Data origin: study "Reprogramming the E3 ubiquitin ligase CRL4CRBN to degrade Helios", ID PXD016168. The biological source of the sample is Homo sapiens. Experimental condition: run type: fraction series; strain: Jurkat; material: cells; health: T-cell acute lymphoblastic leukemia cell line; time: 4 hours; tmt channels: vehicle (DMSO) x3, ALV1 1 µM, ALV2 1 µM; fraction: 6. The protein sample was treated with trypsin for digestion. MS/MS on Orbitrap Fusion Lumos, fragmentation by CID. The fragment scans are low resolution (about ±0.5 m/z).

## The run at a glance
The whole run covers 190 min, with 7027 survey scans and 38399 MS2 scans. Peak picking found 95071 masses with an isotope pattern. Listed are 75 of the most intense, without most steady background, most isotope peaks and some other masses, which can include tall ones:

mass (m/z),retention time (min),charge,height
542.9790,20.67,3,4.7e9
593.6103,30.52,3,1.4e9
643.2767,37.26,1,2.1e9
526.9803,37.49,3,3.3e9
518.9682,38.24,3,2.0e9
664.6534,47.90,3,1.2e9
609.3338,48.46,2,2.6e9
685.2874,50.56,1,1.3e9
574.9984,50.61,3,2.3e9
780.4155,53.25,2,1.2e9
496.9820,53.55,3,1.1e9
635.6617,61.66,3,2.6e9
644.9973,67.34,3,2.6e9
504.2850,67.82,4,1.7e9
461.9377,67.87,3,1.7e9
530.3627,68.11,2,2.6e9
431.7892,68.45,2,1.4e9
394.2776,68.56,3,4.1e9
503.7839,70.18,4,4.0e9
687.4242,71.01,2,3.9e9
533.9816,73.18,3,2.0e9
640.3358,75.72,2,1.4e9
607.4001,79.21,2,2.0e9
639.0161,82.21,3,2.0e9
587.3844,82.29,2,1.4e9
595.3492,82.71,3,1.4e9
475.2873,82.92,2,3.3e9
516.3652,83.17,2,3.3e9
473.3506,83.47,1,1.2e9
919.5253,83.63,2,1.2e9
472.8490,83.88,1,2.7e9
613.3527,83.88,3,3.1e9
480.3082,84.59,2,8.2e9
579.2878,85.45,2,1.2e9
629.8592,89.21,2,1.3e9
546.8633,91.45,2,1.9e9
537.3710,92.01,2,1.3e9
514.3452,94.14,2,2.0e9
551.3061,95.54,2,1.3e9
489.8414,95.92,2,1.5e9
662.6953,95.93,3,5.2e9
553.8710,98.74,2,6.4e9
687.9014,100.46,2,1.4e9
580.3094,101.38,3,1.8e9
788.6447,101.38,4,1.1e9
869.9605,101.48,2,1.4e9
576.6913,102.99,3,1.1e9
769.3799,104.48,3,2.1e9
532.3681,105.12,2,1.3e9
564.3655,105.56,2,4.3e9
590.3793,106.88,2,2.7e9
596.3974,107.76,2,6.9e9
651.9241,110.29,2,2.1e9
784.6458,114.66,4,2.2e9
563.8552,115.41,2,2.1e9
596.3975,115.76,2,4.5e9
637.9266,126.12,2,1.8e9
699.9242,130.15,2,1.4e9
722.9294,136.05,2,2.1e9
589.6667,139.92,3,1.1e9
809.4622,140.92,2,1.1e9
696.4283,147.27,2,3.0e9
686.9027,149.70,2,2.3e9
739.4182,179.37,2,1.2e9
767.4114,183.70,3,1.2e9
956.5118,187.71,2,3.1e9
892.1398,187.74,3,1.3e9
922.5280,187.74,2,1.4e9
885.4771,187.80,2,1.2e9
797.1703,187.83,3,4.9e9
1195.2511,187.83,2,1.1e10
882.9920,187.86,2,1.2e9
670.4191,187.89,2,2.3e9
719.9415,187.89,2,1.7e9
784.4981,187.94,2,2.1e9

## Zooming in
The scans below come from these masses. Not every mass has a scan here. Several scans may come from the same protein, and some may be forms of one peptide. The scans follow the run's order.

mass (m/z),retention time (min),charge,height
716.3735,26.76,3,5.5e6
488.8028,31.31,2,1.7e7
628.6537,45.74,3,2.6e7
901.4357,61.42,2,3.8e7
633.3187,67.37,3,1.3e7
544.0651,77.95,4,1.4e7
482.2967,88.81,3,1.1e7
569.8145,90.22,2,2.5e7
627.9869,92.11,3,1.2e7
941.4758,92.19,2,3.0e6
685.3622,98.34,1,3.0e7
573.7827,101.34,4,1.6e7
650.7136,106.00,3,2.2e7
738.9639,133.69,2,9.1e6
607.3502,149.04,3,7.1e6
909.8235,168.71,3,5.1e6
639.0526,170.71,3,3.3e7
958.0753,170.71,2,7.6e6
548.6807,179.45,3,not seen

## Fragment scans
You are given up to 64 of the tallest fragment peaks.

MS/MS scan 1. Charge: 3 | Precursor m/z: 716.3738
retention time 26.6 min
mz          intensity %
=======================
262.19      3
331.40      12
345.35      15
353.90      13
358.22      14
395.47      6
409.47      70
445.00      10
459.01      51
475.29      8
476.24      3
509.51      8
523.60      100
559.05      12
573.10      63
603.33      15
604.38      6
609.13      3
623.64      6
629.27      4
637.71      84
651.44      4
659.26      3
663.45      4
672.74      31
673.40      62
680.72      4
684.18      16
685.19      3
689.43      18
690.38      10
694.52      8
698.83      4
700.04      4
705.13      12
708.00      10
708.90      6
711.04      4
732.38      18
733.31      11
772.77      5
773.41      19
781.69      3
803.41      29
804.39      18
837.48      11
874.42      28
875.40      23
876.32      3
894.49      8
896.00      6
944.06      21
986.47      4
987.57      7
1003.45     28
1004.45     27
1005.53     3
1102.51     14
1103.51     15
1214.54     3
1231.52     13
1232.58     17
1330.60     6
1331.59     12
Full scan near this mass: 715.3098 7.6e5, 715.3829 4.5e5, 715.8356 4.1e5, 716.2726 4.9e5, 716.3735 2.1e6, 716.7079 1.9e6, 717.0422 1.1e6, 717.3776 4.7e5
Fragment ions:
262.19: y2 +SR
475.29: y4 +NV
603.33: y5 +Q
732.38: y6 +E
803.41: y7 +A
874.42: y8 +A
1003.45: y9 +E
1102.51: y10 +V
1231.52: y11 +E
1330.60: y12 +V
358.22: b1 +[TMT6plex]-Q
689.43: b4 +PPH
345.35: b4²⁺
409.47: b5²⁺ +Q
459.01: b6²⁺ +V
523.60: b7²⁺ +E
573.10: b8²⁺ +V
637.71: b9²⁺ +E
672.74: b10²⁺ +A
772.77: b12²⁺ +AE
986.47: y9-NH3
1214.54: y11-NH3
476.24: y4 13C
604.38: y5 13C
690.38: b4 13C
733.31: y6 13C
804.39: y7 13C
Shortlist:
* [TMT6plex]-QPPHQVEVEAAEQNVSR (almost certain)
From: Unconventional myosin-VIIb (MYO7B, Q6PIF6)

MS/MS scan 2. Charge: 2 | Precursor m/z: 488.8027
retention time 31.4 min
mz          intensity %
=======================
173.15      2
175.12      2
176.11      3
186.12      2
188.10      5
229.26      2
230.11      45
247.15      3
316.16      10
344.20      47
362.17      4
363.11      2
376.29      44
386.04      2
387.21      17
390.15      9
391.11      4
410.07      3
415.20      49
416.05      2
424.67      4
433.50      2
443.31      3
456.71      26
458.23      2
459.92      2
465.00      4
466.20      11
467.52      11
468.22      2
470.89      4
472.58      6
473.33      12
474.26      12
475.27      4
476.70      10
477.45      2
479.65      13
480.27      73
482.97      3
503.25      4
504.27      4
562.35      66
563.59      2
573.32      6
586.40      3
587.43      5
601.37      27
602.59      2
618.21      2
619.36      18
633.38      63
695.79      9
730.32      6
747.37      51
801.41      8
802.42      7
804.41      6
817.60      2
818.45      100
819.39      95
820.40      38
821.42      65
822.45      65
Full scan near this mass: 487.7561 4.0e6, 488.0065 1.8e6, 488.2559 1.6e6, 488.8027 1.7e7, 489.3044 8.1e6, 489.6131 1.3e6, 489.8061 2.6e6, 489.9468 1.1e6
Fragment ions: none made
Shortlist: no confident match

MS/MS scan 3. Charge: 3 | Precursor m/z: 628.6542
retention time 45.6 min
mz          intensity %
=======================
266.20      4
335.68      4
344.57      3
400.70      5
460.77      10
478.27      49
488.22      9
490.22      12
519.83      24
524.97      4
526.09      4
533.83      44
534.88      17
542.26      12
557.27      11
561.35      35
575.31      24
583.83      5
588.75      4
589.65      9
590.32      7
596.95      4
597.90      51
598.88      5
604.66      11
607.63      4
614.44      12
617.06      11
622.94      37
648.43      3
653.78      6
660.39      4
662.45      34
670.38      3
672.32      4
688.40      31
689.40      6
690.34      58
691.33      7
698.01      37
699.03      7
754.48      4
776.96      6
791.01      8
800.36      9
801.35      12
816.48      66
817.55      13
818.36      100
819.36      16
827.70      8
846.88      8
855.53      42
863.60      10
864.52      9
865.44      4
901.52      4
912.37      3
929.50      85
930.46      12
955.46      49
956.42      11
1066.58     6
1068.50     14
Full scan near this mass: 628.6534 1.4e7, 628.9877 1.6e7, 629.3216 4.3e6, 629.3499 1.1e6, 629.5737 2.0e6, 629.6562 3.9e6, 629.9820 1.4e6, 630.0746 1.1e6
Fragment ions:
490.22: y3 +WER
561.35: y4 +A
690.34: y5 +E
818.36: y6 +Q
955.46: y7 +H
478.27: y7²⁺
1068.50: y8 +L
488.22: b2 +[TMT6plex]-EE
575.31: b3 +S
688.40: b4 +I
816.48: b5 +Q
929.50: b6 +L
1066.58: b7 +H
533.83: b7²⁺
597.90: b8²⁺ +Q
662.45: b9²⁺ +E
698.01: b10²⁺ +A
791.01: b11²⁺ +W
855.53: b12²⁺ +E
672.32: y5-H2O
800.36: y6-H2O
801.35: y6-NH3
400.70: y6-H2O²⁺
754.48: y12-H2O²⁺
557.27: b3-H2O
670.38: b4-H2O
660.39: a4
622.94: prec-H2O³⁺
689.40: b4 13C
691.33: y5 13C
817.55: b5 13C
819.36: y6 13C
930.46: b6 13C
956.42: y7 13C
Shortlist:
* [TMT6plex]-EESIQLHQEAWER (almost certain)
From: Regulator of nonsense transcripts 2 (UPF2, Q9HAU5)

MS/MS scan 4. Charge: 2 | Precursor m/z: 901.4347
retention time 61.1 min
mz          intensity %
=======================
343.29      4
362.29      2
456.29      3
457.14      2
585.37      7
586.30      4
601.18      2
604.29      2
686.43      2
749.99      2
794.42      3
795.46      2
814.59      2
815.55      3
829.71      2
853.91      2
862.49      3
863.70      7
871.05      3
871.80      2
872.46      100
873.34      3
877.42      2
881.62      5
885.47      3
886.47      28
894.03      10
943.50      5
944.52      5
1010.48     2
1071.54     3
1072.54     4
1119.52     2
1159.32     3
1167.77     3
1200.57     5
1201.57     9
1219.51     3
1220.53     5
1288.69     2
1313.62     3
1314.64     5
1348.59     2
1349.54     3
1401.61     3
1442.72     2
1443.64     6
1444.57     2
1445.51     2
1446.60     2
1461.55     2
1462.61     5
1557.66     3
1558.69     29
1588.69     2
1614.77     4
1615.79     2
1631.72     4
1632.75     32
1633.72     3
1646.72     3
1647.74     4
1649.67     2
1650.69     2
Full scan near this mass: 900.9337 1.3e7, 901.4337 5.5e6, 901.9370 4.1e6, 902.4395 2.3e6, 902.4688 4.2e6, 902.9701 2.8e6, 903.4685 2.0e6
Fragment ions: none made
Shortlist: no confident match

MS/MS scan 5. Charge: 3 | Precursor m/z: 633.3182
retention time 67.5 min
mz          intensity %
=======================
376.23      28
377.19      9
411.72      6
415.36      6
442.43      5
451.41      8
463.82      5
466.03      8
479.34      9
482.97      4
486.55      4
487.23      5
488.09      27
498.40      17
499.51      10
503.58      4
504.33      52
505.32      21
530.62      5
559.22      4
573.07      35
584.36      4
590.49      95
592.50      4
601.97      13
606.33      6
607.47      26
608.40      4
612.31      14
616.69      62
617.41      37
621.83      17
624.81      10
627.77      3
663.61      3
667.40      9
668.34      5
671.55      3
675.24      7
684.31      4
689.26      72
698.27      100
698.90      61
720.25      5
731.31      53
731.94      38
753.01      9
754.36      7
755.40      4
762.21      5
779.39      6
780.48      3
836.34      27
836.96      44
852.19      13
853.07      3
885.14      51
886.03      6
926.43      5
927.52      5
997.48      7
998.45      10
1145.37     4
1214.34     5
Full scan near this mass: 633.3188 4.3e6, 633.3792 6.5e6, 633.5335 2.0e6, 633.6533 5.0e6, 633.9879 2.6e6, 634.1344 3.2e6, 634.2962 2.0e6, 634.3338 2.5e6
Fragment ions:
376.23: y1 +K[TMT6plex]
504.33: y2 +Q
667.40: y3 +Y
754.36: y4 +S
451.41: y5²⁺ +M[Oxidation]
624.81: y8²⁺ +EFA
689.26: y9²⁺ +E
779.39: b4
926.43: b5 +F
463.82: b5²⁺
997.48: b6 +A
573.07: b7²⁺ +M[Oxidation]
616.69: b8²⁺ +S
698.27: b9²⁺ +Y
607.47: b8-H2O²⁺
753.01: b10-H2O²⁺
377.19: y1 13C
505.32: y2 13C
755.40: y4 13C
780.48: b4 13C
Shortlist:
* [TMT6plex]-QYEEFAM[Oxidation]SYQK[TMT6plex] (almost certain)
From: Regulator of nonsense transcripts 2 (UPF2, Q9HAU5)

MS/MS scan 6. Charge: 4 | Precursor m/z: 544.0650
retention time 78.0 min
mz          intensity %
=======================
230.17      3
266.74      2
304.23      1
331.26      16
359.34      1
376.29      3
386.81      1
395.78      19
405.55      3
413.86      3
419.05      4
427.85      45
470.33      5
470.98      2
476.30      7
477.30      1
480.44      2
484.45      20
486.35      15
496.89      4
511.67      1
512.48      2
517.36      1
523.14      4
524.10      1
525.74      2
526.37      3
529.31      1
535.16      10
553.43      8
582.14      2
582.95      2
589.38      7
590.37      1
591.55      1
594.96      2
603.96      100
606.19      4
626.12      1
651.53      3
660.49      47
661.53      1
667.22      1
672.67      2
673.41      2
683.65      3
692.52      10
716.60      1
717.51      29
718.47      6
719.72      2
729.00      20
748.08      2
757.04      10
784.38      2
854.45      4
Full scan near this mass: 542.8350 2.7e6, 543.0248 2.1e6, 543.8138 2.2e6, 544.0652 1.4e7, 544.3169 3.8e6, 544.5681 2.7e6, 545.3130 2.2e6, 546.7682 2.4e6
Fragment ions:
376.29: y1 +K[TMT6plex]
266.74: y2²⁺ +R
331.26: y3²⁺ +E
395.78: y4²⁺ +E
496.89: y6²⁺ +SD
553.43: y7²⁺ +L
603.96: y8²⁺ +T
660.49: y9²⁺ +I
729.00: y10²⁺ +H
486.35: y10³⁺
476.30: b2 +[TMT6plex]-VF
589.38: b3 +I
717.51: b4 +Q
854.45: b5 +H
427.85: b5²⁺
484.45: b6²⁺ +I
535.16: b7²⁺ +T
692.52: b10²⁺ +LSD
757.04: b11²⁺ +E
477.30: b2 13C
590.37: b3 13C
718.47: b4 13C
Shortlist:
* [TMT6plex]-VFIQHITLSDEERK[TMT6plex] (almost certain)
From: Helicase-like transcription factor (HLTF, Q14527)

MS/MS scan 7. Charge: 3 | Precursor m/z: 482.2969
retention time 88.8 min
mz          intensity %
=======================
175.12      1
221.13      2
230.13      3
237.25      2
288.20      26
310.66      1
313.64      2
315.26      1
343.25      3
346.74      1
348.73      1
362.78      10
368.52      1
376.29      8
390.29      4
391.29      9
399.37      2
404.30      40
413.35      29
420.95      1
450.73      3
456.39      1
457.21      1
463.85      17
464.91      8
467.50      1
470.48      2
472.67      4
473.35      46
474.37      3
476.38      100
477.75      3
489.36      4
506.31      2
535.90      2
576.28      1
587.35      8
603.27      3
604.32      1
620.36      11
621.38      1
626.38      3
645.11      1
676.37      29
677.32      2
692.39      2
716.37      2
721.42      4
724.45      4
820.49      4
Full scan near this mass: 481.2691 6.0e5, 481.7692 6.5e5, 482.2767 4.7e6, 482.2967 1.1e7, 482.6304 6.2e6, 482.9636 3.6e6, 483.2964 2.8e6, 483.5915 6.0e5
Fragment ions:
376.29: y1 +K[TMT6plex]
473.35: y2 +P
237.25: y2²⁺
620.36: y3 +F
721.42: y4 +T
343.25: b1 +[TMT6plex]-I
587.35: b3 +LM
724.45: b4 +H
362.78: b4²⁺
413.35: b5²⁺ +T
404.30: b5-H2O²⁺
477.75: b6-H2O²⁺
476.38: prec-H2O³⁺
474.37: y2 13C
621.38: y3 13C
Shortlist:
* [TMT6plex]-ILMHTFPK[TMT6plex] (almost certain)
From: Nucleolar complex protein 3 homolog (NOC3L, Q8WTT2)

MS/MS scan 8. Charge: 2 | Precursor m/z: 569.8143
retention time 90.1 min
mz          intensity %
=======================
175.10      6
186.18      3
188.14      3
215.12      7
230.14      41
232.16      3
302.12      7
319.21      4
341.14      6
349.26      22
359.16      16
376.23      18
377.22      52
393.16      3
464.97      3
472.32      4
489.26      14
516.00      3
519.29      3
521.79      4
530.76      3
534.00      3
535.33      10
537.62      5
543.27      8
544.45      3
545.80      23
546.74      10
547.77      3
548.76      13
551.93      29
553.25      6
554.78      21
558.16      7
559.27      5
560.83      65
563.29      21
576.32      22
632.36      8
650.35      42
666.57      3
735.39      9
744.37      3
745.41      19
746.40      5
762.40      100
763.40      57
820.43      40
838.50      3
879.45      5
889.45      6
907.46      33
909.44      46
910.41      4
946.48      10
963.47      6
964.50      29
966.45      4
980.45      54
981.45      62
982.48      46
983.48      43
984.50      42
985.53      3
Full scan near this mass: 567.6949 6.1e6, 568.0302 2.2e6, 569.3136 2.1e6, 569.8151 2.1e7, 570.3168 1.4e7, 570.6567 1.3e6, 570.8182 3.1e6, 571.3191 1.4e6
Fragment ions:
175.10: y1 +R
232.16: y2 +G
319.21: y3 +S
376.23: y4 +G
489.26: y5 +L
576.32: y6 +S
762.40: y7 +W
377.22: b1 +[TMT6plex]-F
563.29: b2 +W
650.35: b3 +S
820.43: b5 +LG
907.46: b6 +S
964.50: b7 +G
215.12: y2-NH3
302.12: y3-NH3
359.16: y4-NH3
472.32: y5-NH3
744.37: y7-H2O
632.36: b3-H2O
745.41: b4-H2O
889.45: b6-H2O
946.48: b7-H2O
349.26: a1
535.33: a2
735.39: a4
879.45: a6
560.83: prec-H2O²⁺
746.40: b4-H2O 13C
Shortlist:
* [TMT6plex]-FWSLGSGR (almost certain)
From: Unconventional myosin-VIIb (MYO7B, Q6PIF6)

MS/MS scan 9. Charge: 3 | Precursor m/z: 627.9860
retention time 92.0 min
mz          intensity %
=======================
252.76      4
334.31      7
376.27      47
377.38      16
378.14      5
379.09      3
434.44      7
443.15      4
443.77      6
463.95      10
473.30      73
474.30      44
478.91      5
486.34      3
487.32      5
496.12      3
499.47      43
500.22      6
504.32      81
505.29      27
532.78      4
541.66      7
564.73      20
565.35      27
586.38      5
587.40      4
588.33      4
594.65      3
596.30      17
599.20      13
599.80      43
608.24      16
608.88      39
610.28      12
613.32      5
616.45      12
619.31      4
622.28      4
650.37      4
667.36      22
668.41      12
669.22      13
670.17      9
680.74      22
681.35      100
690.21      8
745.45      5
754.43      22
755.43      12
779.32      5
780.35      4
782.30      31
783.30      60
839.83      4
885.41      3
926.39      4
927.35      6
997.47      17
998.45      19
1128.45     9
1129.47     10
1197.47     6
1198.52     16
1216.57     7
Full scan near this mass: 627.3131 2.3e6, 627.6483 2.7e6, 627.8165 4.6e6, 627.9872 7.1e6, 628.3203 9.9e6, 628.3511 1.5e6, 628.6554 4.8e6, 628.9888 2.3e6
Compared with scan 5, the neutral mass is about 16.00 Da lighter. The peaks in common include that scan's b4, b5, b5²⁺, b6, y1, y2, y3 and y4. Shifted by that mass, divided by the ion's charge: scan 5's b7²⁺ to 564.73, b9²⁺ to 690.21, y5²⁺ to 443.15, y9²⁺ to 681.35.
Fragment ions:
376.27: y1 +K[TMT6plex]
504.32: y2 +Q
252.76: y2²⁺
667.36: y3 +Y
334.31: y3²⁺
754.43: y4 +S
885.41: y5 +M
443.15: y5²⁺
478.91: y6²⁺ +A
681.35: y9²⁺ +EEF
779.32: b4
926.39: b5 +F
463.95: b5²⁺
997.47: b6 +A
499.47: b6²⁺
1128.45: b7 +M
564.73: b7²⁺
690.21: b9²⁺ +SY
486.34: y2-H2O
487.32: y2-NH3
1198.52: b8-NH3
599.20: b8-H2O²⁺
377.38: y1 13C
505.29: y2 13C
668.41: y3 13C
755.43: y4 13C
Shortlist:
* [TMT6plex]-QYEEFAMSYQK[TMT6plex] (almost certain)
From: Regulator of nonsense transcripts 2 (UPF2, Q9HAU5)

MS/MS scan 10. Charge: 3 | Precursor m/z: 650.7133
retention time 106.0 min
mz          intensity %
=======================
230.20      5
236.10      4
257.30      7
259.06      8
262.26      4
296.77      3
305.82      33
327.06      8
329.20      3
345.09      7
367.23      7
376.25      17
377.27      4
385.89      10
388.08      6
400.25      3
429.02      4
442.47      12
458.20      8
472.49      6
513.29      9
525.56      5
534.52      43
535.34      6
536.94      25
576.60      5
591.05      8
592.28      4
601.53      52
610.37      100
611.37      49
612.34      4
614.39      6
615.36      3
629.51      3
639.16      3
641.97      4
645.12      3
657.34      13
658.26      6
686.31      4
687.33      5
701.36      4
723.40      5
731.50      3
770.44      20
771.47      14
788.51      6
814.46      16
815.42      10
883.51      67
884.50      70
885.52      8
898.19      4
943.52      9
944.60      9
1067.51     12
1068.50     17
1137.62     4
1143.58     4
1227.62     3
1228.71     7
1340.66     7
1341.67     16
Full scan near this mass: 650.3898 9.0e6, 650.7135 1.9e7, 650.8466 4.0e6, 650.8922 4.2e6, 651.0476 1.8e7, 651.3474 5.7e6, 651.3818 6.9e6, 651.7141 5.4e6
Fragment ions:
376.25: y1 +K[TMT6plex]
513.29: y2 +H
257.30: y2²⁺
610.37: y3 +P
305.82: y3²⁺
723.40: y4 +I
883.51: y5 +C[Carbamidomethyl]
591.05: y8²⁺ +LPS
400.25: b2 +[TMT6plex]-AV
657.34: b4 +QE
770.44: b5 +L
385.89: b5²⁺
1227.62: b9
614.39: b9²⁺
1340.66: b10 +I
442.47: b6²⁺ or y5²⁺
534.52: b8²⁺ or y7²⁺
1067.51: y7 or b8
377.27: y1 13C
611.37: y3 13C
658.26: b4 13C
Shortlist:
* [TMT6plex]-AVQELLPSC[Carbamidomethyl]IPHK[TMT6plex] (almost certain)
From: Unconventional myosin-VIIb (MYO7B, Q6PIF6)

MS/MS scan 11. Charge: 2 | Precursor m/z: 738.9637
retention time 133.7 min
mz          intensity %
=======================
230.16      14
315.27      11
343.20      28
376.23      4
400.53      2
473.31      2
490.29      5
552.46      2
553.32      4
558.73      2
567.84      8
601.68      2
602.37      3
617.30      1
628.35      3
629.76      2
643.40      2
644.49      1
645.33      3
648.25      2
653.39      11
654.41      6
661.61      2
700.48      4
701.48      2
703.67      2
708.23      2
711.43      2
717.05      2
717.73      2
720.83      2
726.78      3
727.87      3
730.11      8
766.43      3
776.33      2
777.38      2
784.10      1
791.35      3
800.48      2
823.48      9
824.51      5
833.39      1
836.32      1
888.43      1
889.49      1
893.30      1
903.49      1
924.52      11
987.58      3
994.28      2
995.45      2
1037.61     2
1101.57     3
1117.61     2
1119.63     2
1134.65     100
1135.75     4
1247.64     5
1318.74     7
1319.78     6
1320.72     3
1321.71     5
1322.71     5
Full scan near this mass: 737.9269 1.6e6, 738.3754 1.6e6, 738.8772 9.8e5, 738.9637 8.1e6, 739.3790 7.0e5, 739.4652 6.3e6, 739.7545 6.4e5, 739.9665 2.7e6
Fragment ions:
376.23: y1 +K[TMT6plex]
490.29: y2 +N
653.39: y3 +Y
766.43: y4 +L
823.48: y5 +G
924.52: y6 +T
1037.61: y7 +I
1134.65: y8 +P
567.84: y8²⁺
343.20: b1 +[TMT6plex]-L
553.32: b3 +PI
654.41: b4 +T
711.43: b5 +G
824.51: b6 +L
987.58: b7 +Y
1101.57: b8 +N
473.31: y2-NH3
1117.61: y8-NH3
315.27: a1
730.11: prec-H2O²⁺
1135.75: y8 13C
Shortlist:
* [TMT6plex]-LPITGLYNK[TMT6plex] (almost certain)
From: Zinc finger protein 526 (ZNF526, Q8TF50)

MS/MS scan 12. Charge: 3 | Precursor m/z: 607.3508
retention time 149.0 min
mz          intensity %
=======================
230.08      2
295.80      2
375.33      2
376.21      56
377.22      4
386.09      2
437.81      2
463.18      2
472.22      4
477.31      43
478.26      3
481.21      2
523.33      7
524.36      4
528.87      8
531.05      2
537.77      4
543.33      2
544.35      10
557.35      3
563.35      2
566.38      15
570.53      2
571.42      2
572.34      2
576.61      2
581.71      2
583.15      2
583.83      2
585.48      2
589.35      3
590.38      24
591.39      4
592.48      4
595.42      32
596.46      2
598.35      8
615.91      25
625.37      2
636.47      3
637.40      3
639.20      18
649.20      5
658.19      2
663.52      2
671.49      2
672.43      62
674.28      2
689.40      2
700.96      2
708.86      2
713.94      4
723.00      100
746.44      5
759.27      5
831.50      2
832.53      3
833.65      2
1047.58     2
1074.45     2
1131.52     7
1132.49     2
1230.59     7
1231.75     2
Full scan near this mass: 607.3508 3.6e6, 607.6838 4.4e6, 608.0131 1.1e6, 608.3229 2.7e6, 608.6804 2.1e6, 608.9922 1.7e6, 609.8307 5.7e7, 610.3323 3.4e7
Fragment ions:
376.21: y1 +K[TMT6plex]
477.31: y2 +T
590.38: y3 +I
295.80: y3²⁺
746.44: y5 +GV
386.09: b4
759.27: b7 +PLY
1074.45: b10 +TTL
537.77: b10²⁺
1131.52: b11 +G
566.38: b11²⁺
1230.59: b12 +V
615.91: b12²⁺
672.43: b13²⁺ +I
723.00: b14²⁺ +T
572.34: y3-H2O
528.87: b10-H2O²⁺
557.35: b11-H2O²⁺
713.94: b14-H2O²⁺
377.22: y1 13C
478.26: y2 13C
591.39: y3 13C
1132.49: b11 13C
1231.75: b12 13C
Shortlist:
* NPSSPLYTTLGVITK[TMT6plex] (almost certain)
From: Ribosome biogenesis protein NSA2 homolog (NSA2, O95478)

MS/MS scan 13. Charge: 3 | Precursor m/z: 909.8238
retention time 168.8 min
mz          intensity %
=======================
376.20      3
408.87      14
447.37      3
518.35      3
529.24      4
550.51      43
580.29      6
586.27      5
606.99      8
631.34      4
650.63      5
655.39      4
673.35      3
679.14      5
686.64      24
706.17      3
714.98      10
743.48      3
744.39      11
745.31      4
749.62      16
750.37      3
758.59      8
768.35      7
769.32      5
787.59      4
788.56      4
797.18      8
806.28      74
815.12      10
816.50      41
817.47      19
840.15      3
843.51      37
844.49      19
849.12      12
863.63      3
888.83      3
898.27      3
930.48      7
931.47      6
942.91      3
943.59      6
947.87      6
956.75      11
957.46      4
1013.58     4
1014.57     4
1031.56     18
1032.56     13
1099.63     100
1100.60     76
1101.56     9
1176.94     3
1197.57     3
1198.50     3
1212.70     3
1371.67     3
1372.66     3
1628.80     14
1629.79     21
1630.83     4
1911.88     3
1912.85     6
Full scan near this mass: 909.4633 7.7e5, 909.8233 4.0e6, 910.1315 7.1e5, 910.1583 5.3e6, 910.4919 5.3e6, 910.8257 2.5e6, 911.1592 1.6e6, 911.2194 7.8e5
Fragment ions:
376.20: y1 +K[TMT6plex]
447.37: y2 +A
816.50: y7
408.87: y7²⁺
1099.63: y9 +PW
550.51: y9²⁺
1212.70: y10 +L
606.99: y10²⁺
679.14: y12²⁺ +GS
849.12: y16²⁺
942.91: y18²⁺ +ST
631.34: b3 +[TMT6plex]-C[Carbamidomethyl]QI
744.39: b4 +L
843.51: b5 +V
930.48: b6 +S
1031.56: b7 +T
1371.67: b11
686.64: b11²⁺
758.59: b13²⁺ +GS
1628.80: b14 +L
815.12: b14²⁺
863.63: b15²⁺ +P
1911.88: b16 +W
956.75: b16²⁺
1013.58: b7-H2O
749.62: b13-H2O²⁺
806.28: b14-H2O²⁺
745.31: b4 13C
817.47: y7 13C
844.49: b5 13C
1032.56: b7 13C
1100.60: y9 13C
1372.66: b11 13C
Shortlist:
* [TMT6plex]-C[Carbamidomethyl]QILVSTPDGAGSLPWPGGSAAK[TMT6plex] (almost certain)
From: Transcriptional adapter 1 (TADA1, Q96BN2)

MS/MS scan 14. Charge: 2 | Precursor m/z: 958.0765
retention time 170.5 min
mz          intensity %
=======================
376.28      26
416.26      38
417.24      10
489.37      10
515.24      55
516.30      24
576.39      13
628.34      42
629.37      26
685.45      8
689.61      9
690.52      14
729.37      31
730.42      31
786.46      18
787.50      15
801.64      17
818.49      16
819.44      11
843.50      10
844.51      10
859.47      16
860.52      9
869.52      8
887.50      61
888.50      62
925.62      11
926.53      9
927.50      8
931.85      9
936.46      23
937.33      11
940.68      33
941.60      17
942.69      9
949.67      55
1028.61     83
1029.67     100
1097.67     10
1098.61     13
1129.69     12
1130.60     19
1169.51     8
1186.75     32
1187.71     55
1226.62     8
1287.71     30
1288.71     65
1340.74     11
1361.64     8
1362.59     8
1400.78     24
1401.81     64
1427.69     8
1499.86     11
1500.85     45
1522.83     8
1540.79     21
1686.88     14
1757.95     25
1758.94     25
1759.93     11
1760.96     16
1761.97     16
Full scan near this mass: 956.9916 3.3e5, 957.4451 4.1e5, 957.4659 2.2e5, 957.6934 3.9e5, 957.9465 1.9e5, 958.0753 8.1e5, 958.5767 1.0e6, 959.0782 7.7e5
Fragment ions:
376.28: y1 +K[TMT6plex]
489.37: y2 +L
576.39: y3 +S
690.52: y4 +N
818.49: y5 +Q
1028.61: y7 +PI
1129.69: y8 +T
1186.75: y9 +G
1287.71: y10 +T
1400.78: y11 +L
1499.86: y12 +V
416.26: b1 +[TMT6plex]-W
515.24: b2 +V
628.34: b3 +L
729.37: b4 +T
786.46: b5 +G
887.50: b6 +T
1097.67: b8 +PI
869.52: b6-H2O
1522.83: b12-NH3
859.47: a6
417.24: b1 13C
516.30: b2 13C
819.44: y5 13C
Shortlist:
* [TMT6plex]-WVLTGTPIQNSLK[TMT6plex] (almost certain)
From: Helicase-like transcription factor (HLTF, Q14527)

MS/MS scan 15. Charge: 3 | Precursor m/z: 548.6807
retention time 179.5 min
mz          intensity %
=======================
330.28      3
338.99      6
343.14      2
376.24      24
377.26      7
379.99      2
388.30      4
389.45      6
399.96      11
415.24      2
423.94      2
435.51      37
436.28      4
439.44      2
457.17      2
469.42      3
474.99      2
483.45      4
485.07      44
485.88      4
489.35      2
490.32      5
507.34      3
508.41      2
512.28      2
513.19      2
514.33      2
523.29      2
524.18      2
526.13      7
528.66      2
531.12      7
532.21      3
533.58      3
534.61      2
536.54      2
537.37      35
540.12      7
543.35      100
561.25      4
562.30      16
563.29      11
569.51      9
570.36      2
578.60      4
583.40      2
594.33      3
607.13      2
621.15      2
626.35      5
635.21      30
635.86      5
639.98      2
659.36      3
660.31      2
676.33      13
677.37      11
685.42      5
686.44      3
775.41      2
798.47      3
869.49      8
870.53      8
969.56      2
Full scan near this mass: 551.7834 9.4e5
Fragment ions:
376.24: y1 +K[TMT6plex]
562.30: y2 +W
676.33: y3 +N
775.41: y4 +V
685.42: b4
798.47: b5 +L
399.96: b5²⁺
869.49: b6 +A
435.51: b6²⁺
485.07: b7²⁺ +V
635.21: b9²⁺ +NW
659.36: y3-NH3
377.26: y1 13C
Shortlist:
* [TMT6plex]-TQLILAVNWK[TMT6plex] (almost certain)
From: Unconventional myosin-VIIb (MYO7B, Q6PIF6)

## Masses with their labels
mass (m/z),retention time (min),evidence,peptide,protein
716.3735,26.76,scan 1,[TMT6plex]-QPPHQVEVEAAEQNVSR,MYO7B
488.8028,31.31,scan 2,no label,-
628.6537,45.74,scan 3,[TMT6plex]-EESIQLHQEAWER,UPF2
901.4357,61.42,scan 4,no label,-
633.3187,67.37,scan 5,[TMT6plex]-QYEEFAM[Oxidation]SYQK[TMT6plex],UPF2
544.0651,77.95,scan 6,[TMT6plex]-VFIQHITLSDEERK[TMT6plex],HLTF
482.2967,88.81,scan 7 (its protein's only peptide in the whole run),[TMT6plex]-ILMHTFPK[TMT6plex],NOC3L (rests on one peptide)
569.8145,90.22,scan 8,[TMT6plex]-FWSLGSGR,MYO7B
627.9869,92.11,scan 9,[TMT6plex]-QYEEFAMSYQK[TMT6plex],UPF2
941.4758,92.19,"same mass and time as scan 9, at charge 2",[TMT6plex]-QYEEFAMSYQK[TMT6plex],UPF2
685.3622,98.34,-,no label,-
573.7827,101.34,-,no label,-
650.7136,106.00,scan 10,[TMT6plex]-AVQELLPSC[Carbamidomethyl]IPHK[TMT6plex],MYO7B
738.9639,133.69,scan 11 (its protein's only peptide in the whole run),[TMT6plex]-LPITGLYNK[TMT6plex],ZNF526 (rests on one peptide)
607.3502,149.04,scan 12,NPSSPLYTTLGVITK[TMT6plex],NSA2
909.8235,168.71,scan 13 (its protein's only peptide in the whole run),[TMT6plex]-C[Carbamidomethyl]QILVSTPDGAGSLPWPGGSAAK[TMT6plex],TADA1 (rests on one peptide)
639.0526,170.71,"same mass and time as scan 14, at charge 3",[TMT6plex]-WVLTGTPIQNSLK[TMT6plex],HLTF
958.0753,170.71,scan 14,[TMT6plex]-WVLTGTPIQNSLK[TMT6plex],HLTF
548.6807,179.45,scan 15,[TMT6plex]-TQLILAVNWK[TMT6plex],MYO7B

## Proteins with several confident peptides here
- Scans 1, 8, 10 and 15: 4 peptides of Unconventional myosin-VIIb (MYO7B, Q6PIF6). These scans cover residues 1248-1255, 1347-1359, 1425-1434 and 1782-1798 of its 2116 residues.
- Scans 3, 5 and 9: 2 peptides of Regulator of nonsense transcripts 2 (UPF2, Q9HAU5). These scans cover residues 125-137 and 398-408 of its 1272 residues.
- Scans 6 and 14: 2 peptides of Helicase-like transcription factor (HLTF, Q14527). These scans cover residues 582-594 and 663-676 of its 1009 residues.